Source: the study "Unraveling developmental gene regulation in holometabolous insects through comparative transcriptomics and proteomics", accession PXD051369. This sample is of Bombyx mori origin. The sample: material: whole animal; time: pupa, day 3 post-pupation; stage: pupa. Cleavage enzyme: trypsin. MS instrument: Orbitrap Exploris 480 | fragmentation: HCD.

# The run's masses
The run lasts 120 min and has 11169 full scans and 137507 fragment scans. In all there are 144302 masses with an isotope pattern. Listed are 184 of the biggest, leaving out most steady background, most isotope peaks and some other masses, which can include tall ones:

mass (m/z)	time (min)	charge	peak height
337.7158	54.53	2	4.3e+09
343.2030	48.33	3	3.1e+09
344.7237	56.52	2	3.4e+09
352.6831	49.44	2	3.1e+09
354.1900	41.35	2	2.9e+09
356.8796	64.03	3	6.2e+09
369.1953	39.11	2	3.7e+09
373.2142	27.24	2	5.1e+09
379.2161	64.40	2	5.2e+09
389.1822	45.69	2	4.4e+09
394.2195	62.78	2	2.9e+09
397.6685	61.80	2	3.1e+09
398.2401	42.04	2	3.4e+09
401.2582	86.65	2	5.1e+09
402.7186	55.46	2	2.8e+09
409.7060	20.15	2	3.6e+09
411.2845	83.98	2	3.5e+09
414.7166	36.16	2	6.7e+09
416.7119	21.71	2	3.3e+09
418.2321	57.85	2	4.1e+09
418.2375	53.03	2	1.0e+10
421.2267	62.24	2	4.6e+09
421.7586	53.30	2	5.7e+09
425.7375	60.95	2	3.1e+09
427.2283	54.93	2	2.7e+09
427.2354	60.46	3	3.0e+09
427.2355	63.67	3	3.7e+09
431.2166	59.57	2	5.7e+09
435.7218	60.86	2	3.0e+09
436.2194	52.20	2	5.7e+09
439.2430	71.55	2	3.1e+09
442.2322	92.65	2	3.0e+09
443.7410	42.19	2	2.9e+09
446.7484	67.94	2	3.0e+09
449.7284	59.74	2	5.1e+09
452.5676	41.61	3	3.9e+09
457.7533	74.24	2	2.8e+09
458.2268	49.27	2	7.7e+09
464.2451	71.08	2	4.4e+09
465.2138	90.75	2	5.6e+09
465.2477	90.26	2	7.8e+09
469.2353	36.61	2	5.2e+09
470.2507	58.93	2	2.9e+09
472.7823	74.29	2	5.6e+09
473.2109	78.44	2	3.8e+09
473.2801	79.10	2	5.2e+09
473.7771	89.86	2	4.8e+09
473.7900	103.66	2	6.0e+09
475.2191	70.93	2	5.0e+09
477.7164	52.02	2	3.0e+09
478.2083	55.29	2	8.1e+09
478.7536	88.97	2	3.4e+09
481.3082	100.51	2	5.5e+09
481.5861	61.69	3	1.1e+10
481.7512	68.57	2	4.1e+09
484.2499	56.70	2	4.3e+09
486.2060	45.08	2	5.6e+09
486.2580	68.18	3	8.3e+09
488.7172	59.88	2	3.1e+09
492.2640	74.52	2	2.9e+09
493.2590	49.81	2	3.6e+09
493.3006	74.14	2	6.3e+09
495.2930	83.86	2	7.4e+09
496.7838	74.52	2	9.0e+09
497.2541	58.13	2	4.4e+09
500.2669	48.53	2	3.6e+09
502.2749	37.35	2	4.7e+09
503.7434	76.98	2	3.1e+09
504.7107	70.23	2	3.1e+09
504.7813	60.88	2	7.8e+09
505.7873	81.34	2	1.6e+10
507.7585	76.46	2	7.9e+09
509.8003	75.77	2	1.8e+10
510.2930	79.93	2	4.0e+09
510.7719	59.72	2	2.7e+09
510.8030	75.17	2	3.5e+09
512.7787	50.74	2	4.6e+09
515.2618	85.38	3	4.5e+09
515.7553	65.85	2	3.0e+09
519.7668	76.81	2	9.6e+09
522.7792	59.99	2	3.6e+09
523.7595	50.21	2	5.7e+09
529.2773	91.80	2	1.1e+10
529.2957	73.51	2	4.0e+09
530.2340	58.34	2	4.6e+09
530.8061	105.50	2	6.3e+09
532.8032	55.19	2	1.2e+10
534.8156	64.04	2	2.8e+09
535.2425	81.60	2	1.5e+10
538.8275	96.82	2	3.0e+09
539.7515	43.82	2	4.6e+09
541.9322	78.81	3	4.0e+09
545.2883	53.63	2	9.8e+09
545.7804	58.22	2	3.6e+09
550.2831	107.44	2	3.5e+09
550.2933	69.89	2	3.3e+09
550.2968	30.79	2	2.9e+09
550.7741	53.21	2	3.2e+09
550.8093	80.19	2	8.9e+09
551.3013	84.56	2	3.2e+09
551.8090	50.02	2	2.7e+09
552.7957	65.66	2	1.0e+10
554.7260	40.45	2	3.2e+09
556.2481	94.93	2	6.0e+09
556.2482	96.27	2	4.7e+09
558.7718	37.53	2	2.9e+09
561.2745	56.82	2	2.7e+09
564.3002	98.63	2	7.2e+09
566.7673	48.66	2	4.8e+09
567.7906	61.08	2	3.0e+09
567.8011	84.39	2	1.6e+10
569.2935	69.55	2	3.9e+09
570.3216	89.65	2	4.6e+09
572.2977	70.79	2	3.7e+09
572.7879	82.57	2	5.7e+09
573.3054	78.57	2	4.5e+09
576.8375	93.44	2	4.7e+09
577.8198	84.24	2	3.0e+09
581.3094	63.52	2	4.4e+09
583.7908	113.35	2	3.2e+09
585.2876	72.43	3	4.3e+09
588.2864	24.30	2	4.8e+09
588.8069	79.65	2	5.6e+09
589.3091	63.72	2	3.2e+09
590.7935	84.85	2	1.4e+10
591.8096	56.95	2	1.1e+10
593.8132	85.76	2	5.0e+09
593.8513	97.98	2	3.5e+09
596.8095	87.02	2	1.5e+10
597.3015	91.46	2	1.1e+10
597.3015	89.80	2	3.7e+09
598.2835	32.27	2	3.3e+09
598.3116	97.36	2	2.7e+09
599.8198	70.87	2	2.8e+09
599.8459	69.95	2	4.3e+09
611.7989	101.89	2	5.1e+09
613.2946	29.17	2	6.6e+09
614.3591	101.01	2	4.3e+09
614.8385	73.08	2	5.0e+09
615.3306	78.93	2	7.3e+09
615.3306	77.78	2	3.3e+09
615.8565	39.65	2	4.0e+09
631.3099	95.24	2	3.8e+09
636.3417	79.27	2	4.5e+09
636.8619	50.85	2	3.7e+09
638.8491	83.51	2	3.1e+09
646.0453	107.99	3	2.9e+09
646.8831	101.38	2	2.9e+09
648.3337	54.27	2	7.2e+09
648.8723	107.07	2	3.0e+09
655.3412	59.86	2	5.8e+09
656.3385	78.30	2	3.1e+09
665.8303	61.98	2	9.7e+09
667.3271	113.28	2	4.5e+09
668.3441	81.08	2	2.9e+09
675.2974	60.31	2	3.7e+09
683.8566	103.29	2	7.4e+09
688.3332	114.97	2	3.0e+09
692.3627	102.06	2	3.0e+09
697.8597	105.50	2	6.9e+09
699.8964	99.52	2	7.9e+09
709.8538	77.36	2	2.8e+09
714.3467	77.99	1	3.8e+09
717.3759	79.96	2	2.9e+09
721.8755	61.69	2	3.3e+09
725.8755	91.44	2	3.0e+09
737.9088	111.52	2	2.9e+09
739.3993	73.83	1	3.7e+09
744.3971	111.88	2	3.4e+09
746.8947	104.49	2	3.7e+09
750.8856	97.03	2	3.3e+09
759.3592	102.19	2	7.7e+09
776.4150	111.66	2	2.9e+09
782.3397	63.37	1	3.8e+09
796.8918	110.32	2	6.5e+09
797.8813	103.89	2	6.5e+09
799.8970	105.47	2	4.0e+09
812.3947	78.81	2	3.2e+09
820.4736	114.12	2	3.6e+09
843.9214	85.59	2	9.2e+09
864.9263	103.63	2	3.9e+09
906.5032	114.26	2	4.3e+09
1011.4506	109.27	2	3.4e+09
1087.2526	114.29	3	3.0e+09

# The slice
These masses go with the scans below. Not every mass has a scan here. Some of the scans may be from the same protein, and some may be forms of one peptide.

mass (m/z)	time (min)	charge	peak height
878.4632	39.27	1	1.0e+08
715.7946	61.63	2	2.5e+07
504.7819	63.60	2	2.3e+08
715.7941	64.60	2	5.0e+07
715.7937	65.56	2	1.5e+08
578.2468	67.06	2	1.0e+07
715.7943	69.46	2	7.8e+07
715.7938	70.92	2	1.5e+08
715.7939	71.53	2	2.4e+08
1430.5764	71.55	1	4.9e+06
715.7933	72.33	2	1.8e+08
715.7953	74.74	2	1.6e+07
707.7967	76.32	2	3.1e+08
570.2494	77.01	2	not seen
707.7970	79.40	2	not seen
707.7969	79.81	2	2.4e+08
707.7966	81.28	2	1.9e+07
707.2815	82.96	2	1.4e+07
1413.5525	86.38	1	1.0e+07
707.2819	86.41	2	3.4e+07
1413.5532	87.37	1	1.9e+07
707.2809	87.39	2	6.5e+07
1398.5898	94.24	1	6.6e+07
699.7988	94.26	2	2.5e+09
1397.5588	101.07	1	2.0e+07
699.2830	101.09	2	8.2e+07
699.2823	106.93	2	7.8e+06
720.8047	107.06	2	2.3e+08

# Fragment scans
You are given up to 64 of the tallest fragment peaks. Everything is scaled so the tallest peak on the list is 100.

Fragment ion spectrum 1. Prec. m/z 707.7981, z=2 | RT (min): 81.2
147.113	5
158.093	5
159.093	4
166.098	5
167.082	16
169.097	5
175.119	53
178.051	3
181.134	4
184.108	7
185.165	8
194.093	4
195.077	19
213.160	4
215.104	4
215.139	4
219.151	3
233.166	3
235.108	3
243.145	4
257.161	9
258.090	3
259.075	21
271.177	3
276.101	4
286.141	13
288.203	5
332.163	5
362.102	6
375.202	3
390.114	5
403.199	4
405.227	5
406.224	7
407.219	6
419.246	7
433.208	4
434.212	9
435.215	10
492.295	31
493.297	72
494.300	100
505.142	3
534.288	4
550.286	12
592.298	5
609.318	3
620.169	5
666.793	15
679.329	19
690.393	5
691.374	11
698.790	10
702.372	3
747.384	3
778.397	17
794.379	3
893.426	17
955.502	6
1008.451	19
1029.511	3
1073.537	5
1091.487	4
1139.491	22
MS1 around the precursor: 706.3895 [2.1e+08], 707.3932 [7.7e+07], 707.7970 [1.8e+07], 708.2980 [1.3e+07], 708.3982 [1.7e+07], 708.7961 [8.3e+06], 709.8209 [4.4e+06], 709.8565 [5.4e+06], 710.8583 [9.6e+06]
Interpreted peaks: 175.119 -> y1, 288.203 -> y2, 419.246 -> y3, 550.286 -> y4, 679.329 -> y5, 778.397 -> y6, 893.426 -> y7, 1008.451 -> y8, 1139.491 -> y9, 276.101 -> b2, 158.093 -> y1-NH3, 271.177 -> y2-NH3, 258.090 -> b2-H2O, 259.075 -> b2-NH3, 390.114 -> b3-NH3, 505.142 -> b4-NH3, 620.169 -> b5-NH3, 698.790 -> prec-H2O²⁺, 362.102 -> int(MDD)
ID: QM[Oxidation]MDDVEMMIR
Est. probability: 99%
Alternative assignments: nothing close
Source protein: Sex-specific storage-protein 1 (SP1, P09179)

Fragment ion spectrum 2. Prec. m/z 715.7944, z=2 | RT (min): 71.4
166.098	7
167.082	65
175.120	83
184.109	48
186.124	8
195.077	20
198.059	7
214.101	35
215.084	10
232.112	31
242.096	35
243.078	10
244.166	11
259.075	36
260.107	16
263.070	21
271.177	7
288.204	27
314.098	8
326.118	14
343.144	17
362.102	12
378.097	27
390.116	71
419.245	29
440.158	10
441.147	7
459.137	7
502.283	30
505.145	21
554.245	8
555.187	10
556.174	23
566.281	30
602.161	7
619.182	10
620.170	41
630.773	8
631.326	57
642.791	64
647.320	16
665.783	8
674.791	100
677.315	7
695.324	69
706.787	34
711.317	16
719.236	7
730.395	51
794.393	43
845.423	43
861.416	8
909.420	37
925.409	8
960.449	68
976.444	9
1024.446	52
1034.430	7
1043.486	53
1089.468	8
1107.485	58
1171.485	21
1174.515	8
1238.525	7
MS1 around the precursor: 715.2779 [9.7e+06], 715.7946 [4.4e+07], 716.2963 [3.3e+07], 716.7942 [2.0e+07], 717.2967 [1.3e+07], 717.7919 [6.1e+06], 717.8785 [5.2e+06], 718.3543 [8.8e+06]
Against scan 1, the neutral mass is about 15.99 Da heavier. Recurring here: scan 1's y1, y2 and y3. Shifted by that mass: scan 1's y4 to 566.281, y5 to 695.324, y6 to 794.393, y7 to 909.420, y8 to 1024.446.
Interpreted peaks: 175.120 -> y1, 288.204 -> y2, 419.245 -> y3, 566.281 -> y4, 695.324 -> y5, 794.393 -> y6, 909.420 -> y7, 1024.446 -> y8, 1171.485 -> y9, 260.107 -> b2, 271.177 -> y2-NH3, 502.283 -> y4-CH4SO, 631.326 -> y5-CH4SO, 677.315 -> y5-H2O, 730.395 -> y6-CH4SO, 845.423 -> y7-CH4SO, 960.449 -> y8-CH4SO, 1107.485 -> y9-CH4SO, 1238.525 -> y10-CH4SO, 242.096 -> b2-H2O, 243.078 -> b2-NH3, 343.144 -> b3-CH4SO, 390.116 -> b3-NH3, 505.145 -> b4-NH3, 619.182 -> b5-H2O, 620.170 -> b5-NH3, 719.236 -> b6-NH3, 232.112 -> a2, 706.787 -> prec-H2O²⁺, 378.097 -> int(M[Oxidation]DD)
ID: QMM[Oxidation]DDVEM[Oxidation]MIR
Est. probability: 90%
Alternative assignments: QMM[Oxidation]DDVEMM[Oxidation]IR, 10%
The peaks do not settle the modification site.
Source protein: Sex-specific storage-protein 1 (SP1, P09179)

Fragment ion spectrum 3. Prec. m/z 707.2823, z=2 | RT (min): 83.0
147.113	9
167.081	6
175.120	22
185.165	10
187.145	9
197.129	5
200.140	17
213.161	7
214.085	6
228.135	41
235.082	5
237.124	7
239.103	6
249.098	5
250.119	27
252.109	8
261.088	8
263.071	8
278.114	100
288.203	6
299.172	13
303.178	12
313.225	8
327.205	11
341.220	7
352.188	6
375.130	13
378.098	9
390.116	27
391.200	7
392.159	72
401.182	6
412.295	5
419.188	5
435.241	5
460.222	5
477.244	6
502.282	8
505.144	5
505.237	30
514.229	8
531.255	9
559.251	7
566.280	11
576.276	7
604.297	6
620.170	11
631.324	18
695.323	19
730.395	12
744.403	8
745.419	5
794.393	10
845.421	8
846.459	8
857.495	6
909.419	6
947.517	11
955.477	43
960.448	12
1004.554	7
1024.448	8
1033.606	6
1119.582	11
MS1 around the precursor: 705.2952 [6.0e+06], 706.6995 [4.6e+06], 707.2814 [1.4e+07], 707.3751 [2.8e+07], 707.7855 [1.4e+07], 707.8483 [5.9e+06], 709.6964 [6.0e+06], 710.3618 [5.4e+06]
Compared with scan 2, the neutral mass is about 17.02 Da lighter. The peaks in common include scan 2's y1, y2, y4, y5, y6, y7 and y8.
Interpreted peaks: 175.120 -> y1, 288.203 -> y2, 435.241 -> y3, 566.280 -> y4, 695.323 -> y5, 794.393 -> y6, 909.419 -> y7, 1024.448 -> y8, 390.116 -> b3, 505.144 -> b4, 620.170 -> b5, 502.282 -> y4-CH4SO, 631.324 -> y5-CH4SO, 730.395 -> y6-CH4SO, 845.421 -> y7-CH4SO, 960.448 -> y8-CH4SO
ID: [Gln->pyro-Glu]-QMM[Oxidation]DDVEMM[Oxidation]IR
Est. probability: 85%
Alternative assignments: [Gln->pyro-Glu]-QMM[Oxidation]DDVEM[Oxidation]MIR, 5%; [Gln->pyro-Glu]-QM[Oxidation]MDDVEMM[Oxidation]IR, 5%
The peaks do not settle the modification site.
Source protein: Sex-specific storage-protein 1 (SP1, P09179)

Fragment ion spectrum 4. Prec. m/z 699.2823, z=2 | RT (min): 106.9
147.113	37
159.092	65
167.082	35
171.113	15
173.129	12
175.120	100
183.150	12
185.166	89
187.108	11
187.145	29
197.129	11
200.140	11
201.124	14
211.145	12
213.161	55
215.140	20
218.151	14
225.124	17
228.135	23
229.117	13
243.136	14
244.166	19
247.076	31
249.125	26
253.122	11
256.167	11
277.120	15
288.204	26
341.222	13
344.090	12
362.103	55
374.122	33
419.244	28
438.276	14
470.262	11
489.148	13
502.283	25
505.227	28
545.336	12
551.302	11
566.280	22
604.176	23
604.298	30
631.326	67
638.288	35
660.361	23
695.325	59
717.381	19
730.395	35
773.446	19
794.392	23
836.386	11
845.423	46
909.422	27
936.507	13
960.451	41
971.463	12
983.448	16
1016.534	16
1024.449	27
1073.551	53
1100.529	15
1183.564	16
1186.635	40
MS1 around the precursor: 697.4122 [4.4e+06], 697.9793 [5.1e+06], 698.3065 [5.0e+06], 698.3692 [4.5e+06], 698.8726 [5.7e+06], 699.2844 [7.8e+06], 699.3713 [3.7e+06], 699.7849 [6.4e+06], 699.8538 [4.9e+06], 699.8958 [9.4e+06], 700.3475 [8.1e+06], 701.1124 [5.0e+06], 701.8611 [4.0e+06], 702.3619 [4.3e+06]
Against scan 3, this peptide measures about 16.00 Da lighter. The peaks in common include scan 3's y1, y2, y4, y5, y6, y7 and y8. Shifted by that mass: scan 3's b3 to 374.122, b4 to 489.148, b5 to 604.176, y3 to 419.244.
Interpreted peaks: 175.120 -> y1, 288.204 -> y2, 419.244 -> y3, 566.280 -> y4, 695.325 -> y5, 794.392 -> y6, 909.422 -> y7, 1024.449 -> y8, 374.122 -> b3, 489.148 -> b4, 604.176 -> b5, 502.283 -> y4-CH4SO, 631.326 -> y5-CH4SO, 730.395 -> y6-CH4SO, 845.423 -> y7-CH4SO, 960.451 -> y8-CH4SO, 362.103 -> int(MDD)
ID: [Gln->pyro-Glu]-QMMDDVEM[Oxidation]MIR
Est. probability: 90%
Alternative assignments: [Gln->pyro-Glu]-QMMDDVEMM[Oxidation]IR, 5%
The peaks do not settle the modification site.
Source protein: Sex-specific storage-protein 1 (SP1, P09179)
Further peaks fit a co-eluting peptide: LVLGGLEIVGDDAK, charge 2, m/z 699.90; its peaks: 147.113 -> y1, 213.161 -> b2, 218.151 -> y2, 505.227 -> y5, 604.298 -> y6, 717.381 -> y7, 1016.534 -> y10, 1073.551 -> y11, 1186.635 -> y12

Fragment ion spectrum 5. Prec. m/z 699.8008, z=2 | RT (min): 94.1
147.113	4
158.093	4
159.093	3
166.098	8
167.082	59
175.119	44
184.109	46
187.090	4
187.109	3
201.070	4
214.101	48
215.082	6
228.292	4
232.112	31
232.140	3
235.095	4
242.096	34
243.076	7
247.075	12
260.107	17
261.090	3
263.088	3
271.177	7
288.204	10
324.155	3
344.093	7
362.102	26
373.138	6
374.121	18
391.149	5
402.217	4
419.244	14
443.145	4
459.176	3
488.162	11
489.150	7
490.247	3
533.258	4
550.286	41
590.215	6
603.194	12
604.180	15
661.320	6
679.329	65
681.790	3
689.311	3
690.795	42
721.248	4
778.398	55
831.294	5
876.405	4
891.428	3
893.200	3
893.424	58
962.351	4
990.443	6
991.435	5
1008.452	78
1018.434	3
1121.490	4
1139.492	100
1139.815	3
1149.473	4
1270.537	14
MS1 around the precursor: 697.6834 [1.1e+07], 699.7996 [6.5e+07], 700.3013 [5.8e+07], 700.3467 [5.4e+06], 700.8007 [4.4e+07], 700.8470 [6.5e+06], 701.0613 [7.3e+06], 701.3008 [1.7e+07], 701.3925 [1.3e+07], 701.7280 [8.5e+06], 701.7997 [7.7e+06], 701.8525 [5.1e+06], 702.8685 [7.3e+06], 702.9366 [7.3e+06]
Against scan 1, the neutral mass is about 15.99 Da lighter. Recurring here: that scan's y2, y3, y4, y5, y6, y7, y8 and y9. Moved by the same mass: that scan's b2 to 260.107.
Interpreted peaks: 175.119 -> y1, 288.204 -> y2, 419.244 -> y3, 550.286 -> y4, 679.329 -> y5, 778.398 -> y6, 893.424 -> y7, 1008.452 -> y8, 1139.492 -> y9, 1270.537 -> y10, 260.107 -> b2, 391.149 -> b3, 158.093 -> y1-NH3, 271.177 -> y2-NH3, 402.217 -> y3-NH3, 533.258 -> y4-NH3, 661.320 -> y5-H2O, 876.405 -> y7-NH3, 990.443 -> y8-H2O, 991.435 -> y8-NH3, 1121.490 -> y9-H2O, 242.096 -> b2-H2O, 373.138 -> b3-H2O, 374.121 -> b3-NH3, 488.162 -> b4-H2O, 489.150 -> b4-NH3, 603.194 -> b5-H2O, 604.180 -> b5-NH3, 962.351 -> b8-H2O, 232.112 -> a2, 690.795 -> prec-H2O²⁺, 235.095 -> int(MM-CO), 247.075 -> int(MD), 261.090 -> int(EM), 263.088 -> int(MM), 362.102 -> int(MDD), 459.176 -> int(DDVE)
ID: QMMDDVEMMIR
Est. probability: 99%
Alternative assignments: nothing close
Source protein: Sex-specific storage-protein 1 (SP1, P09179)

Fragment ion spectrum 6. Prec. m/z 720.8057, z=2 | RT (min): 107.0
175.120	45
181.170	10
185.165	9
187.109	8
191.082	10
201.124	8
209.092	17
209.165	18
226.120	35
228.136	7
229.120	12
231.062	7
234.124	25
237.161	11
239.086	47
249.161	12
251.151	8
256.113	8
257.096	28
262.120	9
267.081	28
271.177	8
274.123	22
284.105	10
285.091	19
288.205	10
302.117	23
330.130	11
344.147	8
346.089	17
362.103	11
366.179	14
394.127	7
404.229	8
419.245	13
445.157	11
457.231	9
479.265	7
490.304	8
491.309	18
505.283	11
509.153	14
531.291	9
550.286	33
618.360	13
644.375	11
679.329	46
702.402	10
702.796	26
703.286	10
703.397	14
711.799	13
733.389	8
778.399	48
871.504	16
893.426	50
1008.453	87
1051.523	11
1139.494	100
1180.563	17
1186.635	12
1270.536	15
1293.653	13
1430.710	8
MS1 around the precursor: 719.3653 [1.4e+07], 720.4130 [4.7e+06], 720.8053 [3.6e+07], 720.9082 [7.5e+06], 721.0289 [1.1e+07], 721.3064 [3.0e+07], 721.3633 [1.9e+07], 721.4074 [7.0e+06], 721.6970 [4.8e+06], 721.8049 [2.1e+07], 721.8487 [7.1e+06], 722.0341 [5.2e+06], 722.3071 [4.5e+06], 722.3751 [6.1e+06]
Against scan 5, the neutral mass is about 42.01 Da heavier. The peaks in common include that scan's y3, y4, y5, y6, y7, y8, y9 and y10. Shifted by that mass: that scan's b2 to 302.117.
Interpreted peaks: 175.120 -> y1, 288.205 -> y2, 419.245 -> y3, 550.286 -> y4, 679.329 -> y5, 778.399 -> y6, 893.426 -> y7, 1008.453 -> y8, 1139.494 -> y9, 1270.536 -> y10, 302.117 -> b2, 271.177 -> y2-NH3, 284.105 -> b2-H2O, 285.091 -> b2-NH3, 274.123 -> a2, 711.799 -> prec-H2O²⁺, 201.124 -> int(VE-CO), 229.120 -> int(VE), 231.062 -> int(DD), 330.130 -> int(DDV), 344.147 -> int(DVE), 362.103 -> int(MDD)
ID: [Acetyl]-QMMDDVEMMIR
Est. probability: 85%
Alternative assignments: nothing close
Source protein: Sex-specific storage-protein 1 (SP1, P09179)

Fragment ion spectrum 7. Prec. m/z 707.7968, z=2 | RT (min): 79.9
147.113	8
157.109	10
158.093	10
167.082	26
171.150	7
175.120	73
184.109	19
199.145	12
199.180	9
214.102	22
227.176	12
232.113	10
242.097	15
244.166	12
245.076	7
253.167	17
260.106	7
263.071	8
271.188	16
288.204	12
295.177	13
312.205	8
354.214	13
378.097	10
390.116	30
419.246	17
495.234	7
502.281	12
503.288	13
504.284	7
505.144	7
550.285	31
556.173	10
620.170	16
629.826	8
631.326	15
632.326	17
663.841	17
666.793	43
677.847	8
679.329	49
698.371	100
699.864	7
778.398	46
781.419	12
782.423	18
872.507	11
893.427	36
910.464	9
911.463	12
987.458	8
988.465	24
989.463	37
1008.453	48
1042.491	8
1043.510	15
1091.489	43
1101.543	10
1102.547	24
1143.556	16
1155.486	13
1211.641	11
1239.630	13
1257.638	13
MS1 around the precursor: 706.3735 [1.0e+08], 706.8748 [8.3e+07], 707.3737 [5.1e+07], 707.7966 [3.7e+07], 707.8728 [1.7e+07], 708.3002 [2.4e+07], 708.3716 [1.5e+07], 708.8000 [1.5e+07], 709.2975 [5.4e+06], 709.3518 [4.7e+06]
Same precursor as scan 1. A modification may sit on another residue here, which would move the fragments between the two sites. The peaks in common include scan 1's y1, y2, y3, y4, y5, y6, y7 and y8.
Interpreted peaks: 175.120 -> y1, 288.204 -> y2, 419.246 -> y3, 550.285 -> y4, 679.329 -> y5, 778.398 -> y6, 893.427 -> y7, 1008.453 -> y8, 1155.486 -> y9, 260.106 -> b2, 157.109 -> y1-H2O, 158.093 -> y1-NH3, 1091.489 -> y9-CH4SO, 242.097 -> b2-H2O, 390.116 -> b3-NH3, 505.144 -> b4-NH3, 620.170 -> b5-NH3, 232.113 -> a2, 378.097 -> int(M[Oxidation]DD)
ID: QMM[Oxidation]DDVEMMIR
Est. probability: 99%
Alternative assignments: nothing close
Source protein: Sex-specific storage-protein 1 (SP1, P09179)

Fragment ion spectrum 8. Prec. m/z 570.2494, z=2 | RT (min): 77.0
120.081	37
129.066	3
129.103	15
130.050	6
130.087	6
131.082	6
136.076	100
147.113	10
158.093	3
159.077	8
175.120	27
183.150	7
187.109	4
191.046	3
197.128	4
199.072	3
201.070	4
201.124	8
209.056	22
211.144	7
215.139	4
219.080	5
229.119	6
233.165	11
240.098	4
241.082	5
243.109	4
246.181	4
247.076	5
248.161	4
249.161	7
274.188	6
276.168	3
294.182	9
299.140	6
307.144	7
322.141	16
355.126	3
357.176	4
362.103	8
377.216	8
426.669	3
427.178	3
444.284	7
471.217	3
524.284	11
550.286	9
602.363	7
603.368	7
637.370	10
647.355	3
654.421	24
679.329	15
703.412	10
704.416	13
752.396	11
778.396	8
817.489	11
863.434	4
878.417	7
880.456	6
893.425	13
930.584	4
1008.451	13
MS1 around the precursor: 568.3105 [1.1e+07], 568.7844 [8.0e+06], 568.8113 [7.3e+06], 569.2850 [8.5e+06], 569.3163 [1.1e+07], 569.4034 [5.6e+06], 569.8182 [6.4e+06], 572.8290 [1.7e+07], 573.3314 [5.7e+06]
Compared with scan 5, the neutral mass is about 259.10 Da lighter. The peaks in common include that scan's y1, y4, y5, y6, y7 and y8.
Interpreted peaks: 175.120 -> y1, 550.286 -> y4, 679.329 -> y5, 778.396 -> y6, 893.425 -> y7, 1008.451 -> y8, 247.076 -> b2, 362.103 -> b3, 158.093 -> y1-NH3, 219.080 -> a2
ID: MDDVEMMIR
Est. probability: 99%
Alternative assignments: nothing close
Source protein: Sex-specific storage-protein 1 (SP1, P09179)

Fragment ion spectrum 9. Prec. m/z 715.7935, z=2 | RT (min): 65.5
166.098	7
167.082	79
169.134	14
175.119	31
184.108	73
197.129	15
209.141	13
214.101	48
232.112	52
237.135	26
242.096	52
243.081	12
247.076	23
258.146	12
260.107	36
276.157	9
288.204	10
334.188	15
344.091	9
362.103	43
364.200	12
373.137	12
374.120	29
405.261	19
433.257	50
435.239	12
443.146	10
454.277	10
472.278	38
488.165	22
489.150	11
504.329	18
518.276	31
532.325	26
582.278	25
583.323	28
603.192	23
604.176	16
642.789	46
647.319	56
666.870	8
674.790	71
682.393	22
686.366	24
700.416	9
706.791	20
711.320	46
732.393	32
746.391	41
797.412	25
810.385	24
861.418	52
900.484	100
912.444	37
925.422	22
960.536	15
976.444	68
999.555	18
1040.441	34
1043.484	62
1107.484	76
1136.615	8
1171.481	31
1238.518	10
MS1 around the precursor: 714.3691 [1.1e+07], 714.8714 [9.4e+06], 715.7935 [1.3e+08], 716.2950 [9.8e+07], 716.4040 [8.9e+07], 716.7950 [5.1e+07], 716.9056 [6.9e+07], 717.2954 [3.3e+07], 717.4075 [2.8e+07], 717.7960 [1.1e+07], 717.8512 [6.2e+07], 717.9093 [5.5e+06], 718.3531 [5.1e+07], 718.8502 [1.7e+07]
The same precursor as scan 2, but 6 min earlier. A modification may sit on another residue here, which would move the fragments between the two sites. Shared peaks include that scan's b2, y1, y2 and y9.
Interpreted peaks: 175.119 -> y1, 288.204 -> y2, 435.239 -> y3, 582.278 -> y4, 711.320 -> y5, 810.385 -> y6, 925.422 -> y7, 1040.441 -> y8, 1171.481 -> y9, 260.107 -> b2, 518.276 -> y4-CH4SO, 647.319 -> y5-CH4SO, 746.391 -> y6-CH4SO, 861.418 -> y7-CH4SO, 976.444 -> y8-CH4SO, 1107.484 -> y9-CH4SO, 1238.518 -> y10-CH4SO, 242.096 -> b2-H2O, 243.081 -> b2-NH3, 373.137 -> b3-H2O, 374.120 -> b3-NH3, 488.165 -> b4-H2O, 489.150 -> b4-NH3, 603.192 -> b5-H2O, 604.176 -> b5-NH3, 232.112 -> a2, 706.791 -> prec-H2O²⁺, 362.103 -> int(MDD)
ID: QMMDDVEM[Oxidation]M[Oxidation]IR
Est. probability: 99%
Alternative assignments: nothing close
Source protein: Sex-specific storage-protein 1 (SP1, P09179)
Further peaks fit a co-eluting peptide: VPVHVPAPYPVEK, charge 2, m/z 716.40; its peaks: 197.129 -> b2, 276.157 -> y2, 433.257 -> b4, 472.278 -> y4, 532.325 -> b5, 700.416 -> b7, 732.393 -> y6, 900.484 -> y8, 960.536 -> b9, 999.555 -> y9, 1136.615 -> y10

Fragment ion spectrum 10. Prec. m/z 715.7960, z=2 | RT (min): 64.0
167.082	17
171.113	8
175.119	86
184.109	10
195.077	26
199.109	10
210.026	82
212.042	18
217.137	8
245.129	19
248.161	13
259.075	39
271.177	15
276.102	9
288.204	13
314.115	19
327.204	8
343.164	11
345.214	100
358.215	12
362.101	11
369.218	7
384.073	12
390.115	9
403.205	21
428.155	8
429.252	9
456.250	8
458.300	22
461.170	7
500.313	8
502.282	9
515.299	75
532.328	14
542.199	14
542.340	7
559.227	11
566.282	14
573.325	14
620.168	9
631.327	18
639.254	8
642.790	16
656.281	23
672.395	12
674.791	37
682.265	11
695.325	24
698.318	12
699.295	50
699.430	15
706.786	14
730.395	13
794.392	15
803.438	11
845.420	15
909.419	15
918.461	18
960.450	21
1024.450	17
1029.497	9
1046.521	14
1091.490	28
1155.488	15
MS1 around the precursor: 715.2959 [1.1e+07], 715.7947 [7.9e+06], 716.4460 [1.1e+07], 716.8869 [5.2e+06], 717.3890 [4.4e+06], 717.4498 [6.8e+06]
The same precursor as scan 2, but 7 min earlier. A modification may sit on another residue here, which would move the fragments between the two sites. Recurring here: scan 2's y1, y2, y4, y5, y6, y7 and y8.
Interpreted peaks: 175.119 -> y1, 288.204 -> y2, 566.282 -> y4, 695.325 -> y5, 794.392 -> y6, 909.419 -> y7, 1024.450 -> y8, 1155.488 -> y9, 276.102 -> b2, 271.177 -> y2-NH3, 502.282 -> y4-CH4SO, 631.327 -> y5-CH4SO, 730.395 -> y6-CH4SO, 845.420 -> y7-CH4SO, 960.450 -> y8-CH4SO, 1091.490 -> y9-CH4SO, 259.075 -> b2-NH3, 390.115 -> b3-NH3, 620.168 -> b5-NH3, 706.786 -> prec-H2O²⁺, 362.101 -> int(MDD), 461.170 -> int(MDDV)
ID: QM[Oxidation]MDDVEM[Oxidation]MIR
Est. probability: 50%
Alternative assignments: QM[Oxidation]MDDVEMM[Oxidation]IR, 45%
The peaks do not settle the modification site.
Source protein: Sex-specific storage-protein 1 (SP1, P09179)

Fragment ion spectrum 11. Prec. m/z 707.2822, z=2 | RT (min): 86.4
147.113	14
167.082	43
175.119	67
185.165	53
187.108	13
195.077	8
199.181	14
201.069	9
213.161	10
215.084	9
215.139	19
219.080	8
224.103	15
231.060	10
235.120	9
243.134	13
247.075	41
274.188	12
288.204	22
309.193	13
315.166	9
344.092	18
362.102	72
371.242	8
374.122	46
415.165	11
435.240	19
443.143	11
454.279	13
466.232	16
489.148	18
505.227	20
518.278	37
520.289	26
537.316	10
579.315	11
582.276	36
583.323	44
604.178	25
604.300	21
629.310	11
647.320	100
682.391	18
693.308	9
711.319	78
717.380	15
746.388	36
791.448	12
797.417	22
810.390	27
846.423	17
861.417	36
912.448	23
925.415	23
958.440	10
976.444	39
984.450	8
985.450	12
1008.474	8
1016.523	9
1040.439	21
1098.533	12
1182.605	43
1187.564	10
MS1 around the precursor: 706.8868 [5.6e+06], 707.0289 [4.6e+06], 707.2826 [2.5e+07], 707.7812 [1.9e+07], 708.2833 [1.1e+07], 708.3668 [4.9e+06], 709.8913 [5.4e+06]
The same precursor as scan 3, but 3 min later. A modification may sit on another residue here, which would move the fragments between the two sites. Recurring here: scan 3's y1, y2 and y3.
Interpreted peaks: 175.119 -> y1, 288.204 -> y2, 435.240 -> y3, 582.276 -> y4, 711.319 -> y5, 810.390 -> y6, 925.415 -> y7, 1040.439 -> y8, 374.122 -> b3, 489.148 -> b4, 604.178 -> b5, 371.242 -> y3-CH4SO, 518.278 -> y4-CH4SO, 647.320 -> y5-CH4SO, 693.308 -> y5-H2O, 746.388 -> y6-CH4SO, 861.417 -> y7-CH4SO, 976.444 -> y8-CH4SO, 215.084 -> a2, 362.102 -> int(MDD)
ID: [Gln->pyro-Glu]-QMMDDVEM[Oxidation]M[Oxidation]IR
Est. probability: 99%
Alternative assignments: nothing close
Source protein: Sex-specific storage-protein 1 (SP1, P09179)

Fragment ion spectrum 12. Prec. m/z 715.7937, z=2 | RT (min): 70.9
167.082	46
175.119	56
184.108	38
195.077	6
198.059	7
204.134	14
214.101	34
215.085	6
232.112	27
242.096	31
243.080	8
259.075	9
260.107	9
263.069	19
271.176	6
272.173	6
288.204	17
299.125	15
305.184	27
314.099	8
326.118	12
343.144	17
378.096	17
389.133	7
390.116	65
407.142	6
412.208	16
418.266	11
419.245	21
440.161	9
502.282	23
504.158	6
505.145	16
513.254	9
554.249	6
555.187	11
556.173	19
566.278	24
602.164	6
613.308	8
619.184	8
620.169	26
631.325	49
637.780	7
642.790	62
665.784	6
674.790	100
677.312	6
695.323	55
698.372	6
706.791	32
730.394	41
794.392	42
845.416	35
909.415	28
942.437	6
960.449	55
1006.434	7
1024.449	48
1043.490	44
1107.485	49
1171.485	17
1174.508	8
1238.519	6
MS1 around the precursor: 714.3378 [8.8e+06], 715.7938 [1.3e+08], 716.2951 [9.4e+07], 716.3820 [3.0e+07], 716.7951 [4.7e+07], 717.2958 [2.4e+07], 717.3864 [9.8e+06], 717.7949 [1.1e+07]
Same precursor as scan 9, but 5 min later. A modification may sit on another residue here, which would move the fragments between the two sites. The peaks in common include scan 9's b2, y1, y2 and y9.
Interpreted peaks: 175.119 -> y1, 288.204 -> y2, 419.245 -> y3, 566.278 -> y4, 695.323 -> y5, 794.392 -> y6, 909.415 -> y7, 1024.449 -> y8, 1171.485 -> y9, 260.107 -> b2, 407.142 -> b3, 271.176 -> y2-NH3, 502.282 -> y4-CH4SO, 631.325 -> y5-CH4SO, 677.312 -> y5-H2O, 730.394 -> y6-CH4SO, 845.416 -> y7-CH4SO, 960.449 -> y8-CH4SO, 1006.434 -> y8-H2O, 1107.485 -> y9-CH4SO, 1238.519 -> y10-CH4SO, 242.096 -> b2-H2O, 243.080 -> b2-NH3, 343.144 -> b3-CH4SO, 389.133 -> b3-H2O, 390.116 -> b3-NH3, 504.158 -> b4-H2O, 505.145 -> b4-NH3, 619.184 -> b5-H2O, 620.169 -> b5-NH3, 232.112 -> a2, 706.791 -> prec-H2O²⁺, 378.096 -> int(M[Oxidation]DD)
ID: QMM[Oxidation]DDVEM[Oxidation]MIR
Est. probability: 90%
Alternative assignments: QMM[Oxidation]DDVEMM[Oxidation]IR, 5%
The peaks do not settle the modification site.
Source protein: Sex-specific storage-protein 1 (SP1, P09179)

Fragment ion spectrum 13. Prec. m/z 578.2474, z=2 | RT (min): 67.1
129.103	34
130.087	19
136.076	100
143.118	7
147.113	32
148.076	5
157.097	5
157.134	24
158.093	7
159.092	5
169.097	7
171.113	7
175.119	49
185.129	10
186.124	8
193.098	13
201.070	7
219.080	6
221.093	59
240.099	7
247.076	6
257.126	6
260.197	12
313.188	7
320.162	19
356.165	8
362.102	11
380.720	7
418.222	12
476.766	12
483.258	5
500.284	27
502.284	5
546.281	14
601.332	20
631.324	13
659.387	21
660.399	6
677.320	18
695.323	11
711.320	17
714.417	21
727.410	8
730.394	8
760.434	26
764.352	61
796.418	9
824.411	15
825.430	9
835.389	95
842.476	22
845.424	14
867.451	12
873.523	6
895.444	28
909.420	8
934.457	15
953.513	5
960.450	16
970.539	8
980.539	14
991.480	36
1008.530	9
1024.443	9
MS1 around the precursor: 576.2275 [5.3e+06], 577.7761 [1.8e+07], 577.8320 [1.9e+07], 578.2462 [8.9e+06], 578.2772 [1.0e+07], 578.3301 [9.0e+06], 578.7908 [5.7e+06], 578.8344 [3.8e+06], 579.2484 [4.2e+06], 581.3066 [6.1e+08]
Relative to scan 8, the neutral mass is about 16.00 Da heavier. Shared peaks include scan 8's b2, b3 and y1. Moved by the same mass: that scan's y5 to 695.323, y7 to 909.420, y8 to 1024.443.
Interpreted peaks: 175.119 -> y1, 695.323 -> y5, 909.420 -> y7, 1024.443 -> y8, 247.076 -> b2, 362.102 -> b3, 158.093 -> y1-NH3, 502.284 -> y4-CH4SO, 631.324 -> y5-CH4SO, 730.394 -> y6-CH4SO, 845.424 -> y7-CH4SO, 960.450 -> y8-CH4SO, 219.080 -> a2
ID: MDDVEM[Oxidation]MIR
Est. probability: 55%
Alternative assignments: MDDVEMM[Oxidation]IR, 25%
The peaks do not settle the modification site.
Source protein: Sex-specific storage-protein 1 (SP1, P09179), if the peptide is right

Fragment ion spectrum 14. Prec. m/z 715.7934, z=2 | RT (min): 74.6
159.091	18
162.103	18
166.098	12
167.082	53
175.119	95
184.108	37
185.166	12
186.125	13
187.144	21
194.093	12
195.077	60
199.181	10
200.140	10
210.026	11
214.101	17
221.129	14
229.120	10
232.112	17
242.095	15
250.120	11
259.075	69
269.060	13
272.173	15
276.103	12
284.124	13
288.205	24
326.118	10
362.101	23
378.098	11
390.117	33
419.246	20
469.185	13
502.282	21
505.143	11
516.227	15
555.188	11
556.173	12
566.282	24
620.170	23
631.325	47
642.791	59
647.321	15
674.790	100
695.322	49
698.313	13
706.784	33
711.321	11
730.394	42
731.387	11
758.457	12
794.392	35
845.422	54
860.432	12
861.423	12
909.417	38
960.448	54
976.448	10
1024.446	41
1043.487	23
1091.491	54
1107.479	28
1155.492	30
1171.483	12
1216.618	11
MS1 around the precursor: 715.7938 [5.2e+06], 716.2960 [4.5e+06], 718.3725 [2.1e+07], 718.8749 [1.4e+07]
Same precursor as scan 12, but 4 min later. A modification may sit on another residue here, which would move the fragments between the two sites. The peaks in common include scan 12's y1, y2, y3, y4, y5, y6, y7 and y8.
Interpreted peaks: 175.119 -> y1, 288.205 -> y2, 419.246 -> y3, 566.282 -> y4, 695.322 -> y5, 794.392 -> y6, 909.417 -> y7, 1024.446 -> y8, 1155.492 -> y9, 276.103 -> b2, 502.282 -> y4-CH4SO, 631.325 -> y5-CH4SO, 730.394 -> y6-CH4SO, 845.422 -> y7-CH4SO, 960.448 -> y8-CH4SO, 1091.491 -> y9-CH4SO, 259.075 -> b2-NH3, 390.117 -> b3-NH3, 505.143 -> b4-NH3, 620.170 -> b5-NH3, 706.784 -> prec-H2O²⁺, 362.101 -> int(MDD)
ID: QM[Oxidation]MDDVEM[Oxidation]MIR
Est. probability: 80%
Alternative assignments: QMM[Oxidation]DDVEM[Oxidation]MIR, 10%; QM[Oxidation]MDDVEMM[Oxidation]IR, 5%
The peaks do not settle the modification site.
Source protein: Sex-specific storage-protein 1 (SP1, P09179)

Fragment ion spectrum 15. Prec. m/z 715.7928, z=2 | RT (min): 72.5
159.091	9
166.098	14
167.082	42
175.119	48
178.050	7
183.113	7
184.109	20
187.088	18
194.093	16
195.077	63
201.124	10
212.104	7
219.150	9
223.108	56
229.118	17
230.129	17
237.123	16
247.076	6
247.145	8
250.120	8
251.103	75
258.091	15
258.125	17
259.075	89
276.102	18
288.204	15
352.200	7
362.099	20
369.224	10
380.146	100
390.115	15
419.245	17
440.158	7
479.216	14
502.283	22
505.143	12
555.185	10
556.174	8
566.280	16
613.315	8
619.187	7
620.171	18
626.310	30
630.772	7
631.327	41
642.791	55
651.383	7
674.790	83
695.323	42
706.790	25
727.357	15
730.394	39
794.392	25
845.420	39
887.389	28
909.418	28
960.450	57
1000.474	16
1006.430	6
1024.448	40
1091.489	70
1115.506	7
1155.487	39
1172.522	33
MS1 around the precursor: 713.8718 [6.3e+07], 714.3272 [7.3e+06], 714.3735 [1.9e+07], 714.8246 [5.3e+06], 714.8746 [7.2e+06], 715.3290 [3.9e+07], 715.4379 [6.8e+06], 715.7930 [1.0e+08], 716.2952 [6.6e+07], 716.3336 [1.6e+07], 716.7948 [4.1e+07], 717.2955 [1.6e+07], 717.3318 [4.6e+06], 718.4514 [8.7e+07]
Same precursor as scan 12, but 2 min later. A modification may sit on another residue here, which would move the fragments between the two sites. Shared peaks include that scan's y1, y2, y3, y4, y5, y6, y7 and y8.
Interpreted peaks: 175.119 -> y1, 288.204 -> y2, 419.245 -> y3, 566.280 -> y4, 695.323 -> y5, 794.392 -> y6, 909.418 -> y7, 1024.448 -> y8, 1155.487 -> y9, 276.102 -> b2, 502.283 -> y4-CH4SO, 631.327 -> y5-CH4SO, 730.394 -> y6-CH4SO, 845.420 -> y7-CH4SO, 960.450 -> y8-CH4SO, 1006.430 -> y8-H2O, 1091.489 -> y9-CH4SO, 212.104 -> b2-CH4SO, 258.091 -> b2-H2O, 259.075 -> b2-NH3, 390.115 -> b3-NH3, 505.143 -> b4-NH3, 619.187 -> b5-H2O, 620.171 -> b5-NH3, 706.790 -> prec-H2O²⁺, 362.099 -> int(MDD)
ID: QM[Oxidation]MDDVEM[Oxidation]MIR
Est. probability: 90%
Alternative assignments: QM[Oxidation]MDDVEMM[Oxidation]IR, 10%
The peaks do not settle the modification site.
Source protein: Sex-specific storage-protein 1 (SP1, P09179)

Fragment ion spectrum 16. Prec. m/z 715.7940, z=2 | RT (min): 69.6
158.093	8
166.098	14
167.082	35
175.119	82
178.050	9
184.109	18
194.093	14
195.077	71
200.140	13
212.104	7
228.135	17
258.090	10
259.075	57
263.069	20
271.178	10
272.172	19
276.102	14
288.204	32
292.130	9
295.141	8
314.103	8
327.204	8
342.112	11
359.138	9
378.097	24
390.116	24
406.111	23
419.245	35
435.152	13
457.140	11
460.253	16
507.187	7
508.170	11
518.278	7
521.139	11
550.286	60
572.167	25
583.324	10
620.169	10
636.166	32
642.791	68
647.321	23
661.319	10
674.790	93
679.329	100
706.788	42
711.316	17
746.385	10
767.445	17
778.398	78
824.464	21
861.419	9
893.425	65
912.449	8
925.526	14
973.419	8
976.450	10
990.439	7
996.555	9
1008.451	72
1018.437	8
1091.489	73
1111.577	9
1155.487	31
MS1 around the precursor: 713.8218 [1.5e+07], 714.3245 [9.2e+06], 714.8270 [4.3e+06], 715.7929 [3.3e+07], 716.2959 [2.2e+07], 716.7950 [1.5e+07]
The same precursor as scan 12. A modification may sit on another residue here, which would move the fragments between the two sites. Recurring here: scan 12's y1, y2 and y3.
Interpreted peaks: 175.119 -> y1, 288.204 -> y2, 419.245 -> y3, 550.286 -> y4, 679.329 -> y5, 778.398 -> y6, 893.425 -> y7, 1008.451 -> y8, 1155.487 -> y9, 276.102 -> b2, 158.093 -> y1-NH3, 271.178 -> y2-NH3, 661.319 -> y5-H2O, 990.439 -> y8-H2O, 1091.489 -> y9-CH4SO, 212.104 -> b2-CH4SO, 258.090 -> b2-H2O, 259.075 -> b2-NH3, 359.138 -> b3-CH4SO, 406.111 -> b3-NH3, 521.139 -> b4-NH3, 636.166 -> b5-NH3, 706.788 -> prec-H2O²⁺, 263.069 -> int(M[Oxidation]D), 378.097 -> int(M[Oxidation]DD)
ID: QM[Oxidation]M[Oxidation]DDVEMMIR
Est. probability: 99%
Alternative assignments: nothing close
Source protein: Sex-specific storage-protein 1 (SP1, P09179)

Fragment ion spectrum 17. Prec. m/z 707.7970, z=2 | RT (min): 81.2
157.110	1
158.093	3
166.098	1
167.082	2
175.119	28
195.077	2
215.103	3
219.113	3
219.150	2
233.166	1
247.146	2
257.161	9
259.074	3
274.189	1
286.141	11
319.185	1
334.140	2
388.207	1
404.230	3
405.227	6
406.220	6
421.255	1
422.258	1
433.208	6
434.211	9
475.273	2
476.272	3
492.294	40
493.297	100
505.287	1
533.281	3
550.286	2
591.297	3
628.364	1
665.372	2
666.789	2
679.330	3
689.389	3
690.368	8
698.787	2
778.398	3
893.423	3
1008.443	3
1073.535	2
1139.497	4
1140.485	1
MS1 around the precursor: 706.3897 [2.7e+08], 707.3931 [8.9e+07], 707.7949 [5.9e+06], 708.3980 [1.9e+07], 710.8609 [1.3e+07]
The same precursor as scan 7. A modification may sit on another residue here, which would move the fragments between the two sites. Shared peaks include that scan's y1, y4, y5, y6, y7 and y8.
Interpreted peaks: 175.119 -> y1, 550.286 -> y4, 679.330 -> y5, 778.398 -> y6, 893.423 -> y7, 1008.443 -> y8, 1139.497 -> y9, 157.110 -> y1-H2O, 158.093 -> y1-NH3, 259.074 -> b2-NH3, 698.787 -> prec-H2O²⁺
ID: QM[Oxidation]MDDVEMMIR
Est. probability: 95%
Alternative assignments: nothing close
Source protein: Sex-specific storage-protein 1 (SP1, P09179)

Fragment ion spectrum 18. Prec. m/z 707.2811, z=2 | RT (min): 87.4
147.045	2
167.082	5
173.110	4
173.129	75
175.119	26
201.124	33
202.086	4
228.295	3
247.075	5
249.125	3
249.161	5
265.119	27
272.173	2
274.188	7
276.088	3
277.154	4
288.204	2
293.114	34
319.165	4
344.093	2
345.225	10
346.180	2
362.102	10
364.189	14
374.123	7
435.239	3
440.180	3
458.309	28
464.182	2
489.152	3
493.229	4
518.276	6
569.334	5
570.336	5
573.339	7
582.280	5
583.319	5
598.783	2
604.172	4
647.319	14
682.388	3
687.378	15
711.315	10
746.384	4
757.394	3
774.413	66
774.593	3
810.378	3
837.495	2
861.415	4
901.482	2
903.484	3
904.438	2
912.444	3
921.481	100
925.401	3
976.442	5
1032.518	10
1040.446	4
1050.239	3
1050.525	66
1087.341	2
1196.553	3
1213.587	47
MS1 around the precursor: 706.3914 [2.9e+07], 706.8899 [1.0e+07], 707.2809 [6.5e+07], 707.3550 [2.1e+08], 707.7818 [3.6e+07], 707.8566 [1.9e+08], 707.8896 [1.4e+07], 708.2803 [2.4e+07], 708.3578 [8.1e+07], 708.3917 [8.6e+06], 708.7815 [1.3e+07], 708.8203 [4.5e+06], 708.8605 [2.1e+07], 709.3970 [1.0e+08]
Same precursor as scan 11. Recurring here: scan 11's y1, y2, y3, y4, y5, y6, y7 and y8.
Interpreted peaks: 175.119 -> y1, 288.204 -> y2, 435.239 -> y3, 582.280 -> y4, 711.315 -> y5, 810.378 -> y6, 925.401 -> y7, 1040.446 -> y8, 374.123 -> b3, 489.152 -> b4, 604.172 -> b5, 518.276 -> y4-CH4SO, 647.319 -> y5-CH4SO, 746.384 -> y6-CH4SO, 861.415 -> y7-CH4SO, 976.442 -> y8-CH4SO
ID: [Gln->pyro-Glu]-QMMDDVEM[Oxidation]M[Oxidation]IR
Est. probability: 90%
Alternative assignments: nothing close
Source protein: Sex-specific storage-protein 1 (SP1, P09179)
Further peaks fit a co-eluting peptide: SLYEFSNDLAVR, charge 2, m/z 707.36; its peaks: 201.124 -> b2, 274.188 -> y2, 345.225 -> y3, 364.189 -> b3, 458.309 -> y4, 493.229 -> b4, 573.339 -> y5, 687.378 -> y6, 774.413 -> y7, 921.481 -> y8, 1050.525 -> y9, 1213.587 -> y10

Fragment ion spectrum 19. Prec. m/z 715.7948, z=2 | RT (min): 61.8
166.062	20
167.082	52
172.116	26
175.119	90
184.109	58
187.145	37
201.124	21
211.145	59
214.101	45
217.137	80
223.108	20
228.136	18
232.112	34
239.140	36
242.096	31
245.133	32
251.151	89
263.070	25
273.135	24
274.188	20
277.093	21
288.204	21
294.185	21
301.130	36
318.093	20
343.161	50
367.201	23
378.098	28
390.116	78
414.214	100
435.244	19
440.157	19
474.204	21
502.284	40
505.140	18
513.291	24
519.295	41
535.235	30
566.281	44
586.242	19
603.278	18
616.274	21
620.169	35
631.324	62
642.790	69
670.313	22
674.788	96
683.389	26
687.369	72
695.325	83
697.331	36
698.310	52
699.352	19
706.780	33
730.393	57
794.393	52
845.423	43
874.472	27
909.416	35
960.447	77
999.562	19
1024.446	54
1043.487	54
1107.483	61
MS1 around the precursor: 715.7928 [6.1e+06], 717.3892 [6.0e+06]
The same precursor as scan 2, but 10 min earlier. A modification may sit on another residue here, which would move the fragments between the two sites. Shared peaks include scan 2's y1, y2, y4, y5, y6, y7 and y8.
Interpreted peaks: 175.119 -> y1, 288.204 -> y2, 435.244 -> y3, 566.281 -> y4, 695.325 -> y5, 794.393 -> y6, 909.416 -> y7, 1024.446 -> y8, 586.242 -> y9²⁺, 502.284 -> y4-CH4SO, 631.324 -> y5-CH4SO, 730.393 -> y6-CH4SO, 845.423 -> y7-CH4SO, 960.447 -> y8-CH4SO, 1107.483 -> y9-CH4SO, 242.096 -> b2-H2O, 390.116 -> b3-NH3, 505.140 -> b4-NH3, 620.169 -> b5-NH3, 232.112 -> a2, 378.098 -> int(M[Oxidation]DD)
ID: QMM[Oxidation]DDVEMM[Oxidation]IR
Est. probability: 80%
Alternative assignments: QMM[Oxidation]DDVEM[Oxidation]MIR, 15%
The peaks do not settle the modification site.
Source protein: Sex-specific storage-protein 1 (SP1, P09179)

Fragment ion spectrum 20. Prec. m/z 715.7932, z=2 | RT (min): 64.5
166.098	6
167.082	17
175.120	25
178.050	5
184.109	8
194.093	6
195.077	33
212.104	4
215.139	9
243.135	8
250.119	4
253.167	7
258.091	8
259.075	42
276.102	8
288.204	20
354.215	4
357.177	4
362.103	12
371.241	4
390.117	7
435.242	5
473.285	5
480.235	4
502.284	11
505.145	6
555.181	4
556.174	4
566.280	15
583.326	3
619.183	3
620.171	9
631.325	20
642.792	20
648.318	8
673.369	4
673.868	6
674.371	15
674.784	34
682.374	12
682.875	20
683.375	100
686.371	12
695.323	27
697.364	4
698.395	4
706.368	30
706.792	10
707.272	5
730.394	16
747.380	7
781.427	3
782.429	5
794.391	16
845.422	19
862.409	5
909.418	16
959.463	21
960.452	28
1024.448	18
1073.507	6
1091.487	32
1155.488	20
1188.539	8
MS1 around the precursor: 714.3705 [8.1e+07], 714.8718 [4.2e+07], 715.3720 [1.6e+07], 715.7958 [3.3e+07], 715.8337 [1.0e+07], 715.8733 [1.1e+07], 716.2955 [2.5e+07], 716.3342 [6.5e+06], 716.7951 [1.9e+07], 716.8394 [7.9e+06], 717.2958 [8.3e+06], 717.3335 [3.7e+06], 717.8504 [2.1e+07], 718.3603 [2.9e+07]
Same precursor as scan 9. A modification may sit on another residue here, which would move the fragments between the two sites. Recurring here: scan 9's y1, y2 and y3.
Interpreted peaks: 175.120 -> y1, 288.204 -> y2, 435.242 -> y3, 566.280 -> y4, 695.323 -> y5, 794.391 -> y6, 909.418 -> y7, 1024.448 -> y8, 1155.488 -> y9, 276.102 -> b2, 371.241 -> y3-CH4SO, 502.284 -> y4-CH4SO, 631.325 -> y5-CH4SO, 730.394 -> y6-CH4SO, 845.422 -> y7-CH4SO, 960.452 -> y8-CH4SO, 1091.487 -> y9-CH4SO, 212.104 -> b2-CH4SO, 258.091 -> b2-H2O, 259.075 -> b2-NH3, 390.117 -> b3-NH3, 505.145 -> b4-NH3, 619.183 -> b5-H2O, 620.171 -> b5-NH3, 706.792 -> prec-H2O²⁺, 362.103 -> int(MDD)
ID: QM[Oxidation]MDDVEMM[Oxidation]IR
Est. probability: 90%
Alternative assignments: QM[Oxidation]MDDVEM[Oxidation]MIR, 5%
The peaks do not settle the modification site.
Source protein: Sex-specific storage-protein 1 (SP1, P09179)
Further peaks fit a co-eluting peptide: IEDNPDVNMDLR, charge 2, m/z 715.83; its peaks: 243.135 -> b2, 648.318 -> y5, 747.380 -> y6, 862.409 -> y7, 959.463 -> y8, 1073.507 -> y9, 1188.539 -> y10

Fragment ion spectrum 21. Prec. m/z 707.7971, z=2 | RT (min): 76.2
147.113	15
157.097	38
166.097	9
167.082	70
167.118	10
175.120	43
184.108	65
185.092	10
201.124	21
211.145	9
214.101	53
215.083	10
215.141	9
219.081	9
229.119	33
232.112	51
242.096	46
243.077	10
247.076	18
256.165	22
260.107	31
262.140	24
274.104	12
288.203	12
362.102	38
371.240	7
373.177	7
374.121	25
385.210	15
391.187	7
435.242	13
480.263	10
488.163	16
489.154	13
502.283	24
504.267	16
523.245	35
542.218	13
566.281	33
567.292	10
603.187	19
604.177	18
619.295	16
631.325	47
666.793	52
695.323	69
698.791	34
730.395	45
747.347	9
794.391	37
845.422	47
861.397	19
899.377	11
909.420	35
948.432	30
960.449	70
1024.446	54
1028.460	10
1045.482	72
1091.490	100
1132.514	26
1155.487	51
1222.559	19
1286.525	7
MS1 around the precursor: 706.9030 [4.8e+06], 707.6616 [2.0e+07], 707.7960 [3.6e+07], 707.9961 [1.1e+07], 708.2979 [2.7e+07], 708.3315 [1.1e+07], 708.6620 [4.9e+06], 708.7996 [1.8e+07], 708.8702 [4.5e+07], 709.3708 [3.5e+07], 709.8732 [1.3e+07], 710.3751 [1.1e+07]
The same precursor as scan 7, but 4 min earlier. A modification may sit on another residue here, which would move the fragments between the two sites. The peaks in common include that scan's b2, y1, y2 and y9.
Interpreted peaks: 175.120 -> y1, 288.203 -> y2, 435.242 -> y3, 566.281 -> y4, 695.323 -> y5, 794.391 -> y6, 909.420 -> y7, 1024.446 -> y8, 1155.487 -> y9, 1286.525 -> y10, 260.107 -> b2, 371.240 -> y3-CH4SO, 502.283 -> y4-CH4SO, 631.325 -> y5-CH4SO, 730.395 -> y6-CH4SO, 845.422 -> y7-CH4SO, 960.449 -> y8-CH4SO, 1091.490 -> y9-CH4SO, 242.096 -> b2-H2O, 243.077 -> b2-NH3, 374.121 -> b3-NH3, 488.163 -> b4-H2O, 603.187 -> b5-H2O, 604.177 -> b5-NH3, 232.112 -> a2, 698.791 -> prec-H2O²⁺, 362.102 -> int(MDD)
ID: QMMDDVEMM[Oxidation]IR
Est. probability: 90%
Alternative assignments: QMMDDVEM[Oxidation]MIR, 10%
The peaks do not settle the modification site.
Source protein: Sex-specific storage-protein 1 (SP1, P09179)

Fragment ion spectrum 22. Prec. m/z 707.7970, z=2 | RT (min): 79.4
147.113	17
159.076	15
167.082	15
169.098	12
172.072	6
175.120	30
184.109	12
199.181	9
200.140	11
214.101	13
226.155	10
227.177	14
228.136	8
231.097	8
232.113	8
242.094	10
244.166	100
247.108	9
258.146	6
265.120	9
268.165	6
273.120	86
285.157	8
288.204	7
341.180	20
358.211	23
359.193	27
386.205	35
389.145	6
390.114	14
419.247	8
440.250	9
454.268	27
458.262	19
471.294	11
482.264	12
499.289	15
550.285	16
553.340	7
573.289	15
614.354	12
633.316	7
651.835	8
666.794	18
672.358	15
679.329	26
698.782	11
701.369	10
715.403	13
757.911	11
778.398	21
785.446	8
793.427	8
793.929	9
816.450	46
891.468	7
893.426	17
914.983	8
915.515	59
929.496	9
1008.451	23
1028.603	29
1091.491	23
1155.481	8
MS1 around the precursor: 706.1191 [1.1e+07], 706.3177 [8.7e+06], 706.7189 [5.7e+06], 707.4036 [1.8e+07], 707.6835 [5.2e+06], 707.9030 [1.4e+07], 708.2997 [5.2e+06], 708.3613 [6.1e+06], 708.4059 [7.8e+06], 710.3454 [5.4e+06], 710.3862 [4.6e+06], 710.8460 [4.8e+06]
The same precursor as scan 17, but 2 min earlier. A modification may sit on another residue here, which would move the fragments between the two sites. Recurring here: that scan's y1, y4, y5, y6, y7 and y8.
Interpreted peaks: 175.120 -> y1, 288.204 -> y2, 419.247 -> y3, 550.285 -> y4, 679.329 -> y5, 778.398 -> y6, 893.426 -> y7, 1008.451 -> y8, 1155.481 -> y9, 1091.491 -> y9-CH4SO, 242.094 -> b2-H2O, 390.114 -> b3-NH3, 232.113 -> a2
ID: QMM[Oxidation]DDVEMMIR
Est. probability: 99%
Alternative assignments: nothing close
Source protein: Sex-specific storage-protein 1 (SP1, P09179)
Further peaks fit a co-eluting peptide: TGNLLVTTGVVDPK, charge 2, m/z 707.40; its peaks: 147.113 -> y1, 159.076 -> b2, 244.166 -> y2, 273.120 -> b3, 359.193 -> y3, 386.205 -> b4, 458.262 -> y4, 499.289 -> b5, 614.354 -> y6, 715.403 -> y7, 816.450 -> y8, 915.515 -> y9, 1028.603 -> y10

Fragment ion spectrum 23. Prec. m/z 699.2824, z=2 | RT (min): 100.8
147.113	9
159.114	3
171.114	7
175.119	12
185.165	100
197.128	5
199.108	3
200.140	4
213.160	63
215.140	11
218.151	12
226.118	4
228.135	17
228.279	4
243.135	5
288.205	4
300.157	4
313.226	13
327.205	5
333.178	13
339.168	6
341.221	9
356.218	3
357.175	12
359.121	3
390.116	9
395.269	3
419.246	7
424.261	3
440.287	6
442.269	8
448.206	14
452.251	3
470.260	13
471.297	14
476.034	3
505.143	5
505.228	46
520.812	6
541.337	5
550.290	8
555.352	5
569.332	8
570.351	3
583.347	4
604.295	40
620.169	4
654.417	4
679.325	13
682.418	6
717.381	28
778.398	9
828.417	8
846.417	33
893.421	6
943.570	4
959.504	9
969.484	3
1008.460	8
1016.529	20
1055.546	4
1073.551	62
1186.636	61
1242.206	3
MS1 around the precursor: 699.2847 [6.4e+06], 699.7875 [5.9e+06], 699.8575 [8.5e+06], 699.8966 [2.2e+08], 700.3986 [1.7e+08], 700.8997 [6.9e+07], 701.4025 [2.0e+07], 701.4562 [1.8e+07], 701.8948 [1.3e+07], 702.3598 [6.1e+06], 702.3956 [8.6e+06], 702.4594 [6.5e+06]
Same precursor as scan 4, but 6 min earlier. A modification may sit on another residue here, which would move the fragments between the two sites. Recurring here: that scan's y1, y2 and y3.
Interpreted peaks: 175.119 -> y1, 288.205 -> y2, 419.246 -> y3, 550.290 -> y4, 679.325 -> y5, 778.398 -> y6, 893.421 -> y7, 1008.460 -> y8, 390.116 -> b3, 505.143 -> b4, 620.169 -> b5
ID: [Gln->pyro-Glu]-QMM[Oxidation]DDVEMMIR
Est. probability: 85%
Alternative assignments: nothing close
Source protein: Sex-specific storage-protein 1 (SP1, P09179)
Further peaks fit a co-eluting peptide: LVLGGLEIVGDDAK, charge 2, m/z 699.90; its peaks: 147.113 -> y1, 213.160 -> b2, 218.151 -> y2, 333.178 -> y3, 440.287 -> b5, 448.206 -> y4, 505.228 -> y5, 604.295 -> y6, 682.418 -> b7, 717.381 -> y7, 846.417 -> y8, 959.504 -> y9, 1016.529 -> y10, 1073.551 -> y11, 1186.636 -> y12

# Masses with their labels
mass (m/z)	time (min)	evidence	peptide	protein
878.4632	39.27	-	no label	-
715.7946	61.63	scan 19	QMM[Oxidation]DDVEMM[Oxidation]IR (site uncertain)	SP1
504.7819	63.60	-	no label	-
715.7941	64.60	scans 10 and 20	QM[Oxidation]MDDVEMM[Oxidation]IR (site uncertain)	SP1
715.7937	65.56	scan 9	QMMDDVEM[Oxidation]M[Oxidation]IR	SP1
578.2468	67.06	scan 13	MDDVEM[Oxidation]MIR (uncertain)	SP1, if the peptide is right
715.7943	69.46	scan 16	QM[Oxidation]M[Oxidation]DDVEMMIR	SP1
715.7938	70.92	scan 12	QMM[Oxidation]DDVEM[Oxidation]MIR (site uncertain)	SP1
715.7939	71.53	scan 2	QMM[Oxidation]DDVEM[Oxidation]MIR (site uncertain)	SP1
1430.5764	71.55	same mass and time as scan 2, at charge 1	QMM[Oxidation]DDVEM[Oxidation]MIR (site uncertain)	SP1
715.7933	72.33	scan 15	QM[Oxidation]MDDVEM[Oxidation]MIR (site uncertain)	SP1
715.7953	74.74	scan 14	QM[Oxidation]MDDVEM[Oxidation]MIR (site uncertain)	SP1
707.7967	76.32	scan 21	QMMDDVEMM[Oxidation]IR (site uncertain)	SP1
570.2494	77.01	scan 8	MDDVEMMIR	SP1
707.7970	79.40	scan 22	QMM[Oxidation]DDVEMMIR	SP1
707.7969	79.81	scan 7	QMM[Oxidation]DDVEMMIR	SP1
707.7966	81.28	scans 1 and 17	QM[Oxidation]MDDVEMMIR	SP1
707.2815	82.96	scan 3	[Gln->pyro-Glu]-QMM[Oxidation]DDVEMM[Oxidation]IR (site uncertain)	SP1
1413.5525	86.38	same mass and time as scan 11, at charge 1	[Gln->pyro-Glu]-QMMDDVEM[Oxidation]M[Oxidation]IR	SP1
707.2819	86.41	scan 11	[Gln->pyro-Glu]-QMMDDVEM[Oxidation]M[Oxidation]IR	SP1
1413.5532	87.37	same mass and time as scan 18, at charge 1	[Gln->pyro-Glu]-QMMDDVEM[Oxidation]M[Oxidation]IR	SP1
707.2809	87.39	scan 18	[Gln->pyro-Glu]-QMMDDVEM[Oxidation]M[Oxidation]IR	SP1
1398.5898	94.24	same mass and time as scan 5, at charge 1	QMMDDVEMMIR	SP1
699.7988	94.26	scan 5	QMMDDVEMMIR	SP1
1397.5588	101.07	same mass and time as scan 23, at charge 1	[Gln->pyro-Glu]-QMM[Oxidation]DDVEMMIR	SP1
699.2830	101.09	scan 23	[Gln->pyro-Glu]-QMM[Oxidation]DDVEMMIR	SP1
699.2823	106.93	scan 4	[Gln->pyro-Glu]-QMMDDVEM[Oxidation]MIR (site uncertain)	SP1
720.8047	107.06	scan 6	[Acetyl]-QMMDDVEMMIR	SP1

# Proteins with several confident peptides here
- Scans 1, 2, 3, 4, 5, 6, 7, 8, 9, 10, 11, 12, 14, 15, 16, 17, 18, 19, 20, 21, 22 and 23: 2 peptides of Sex-specific storage-protein 1 (SP1, P09179). These scans cover residues 335-345 of its 747 residues. Scan 13 may belong here too.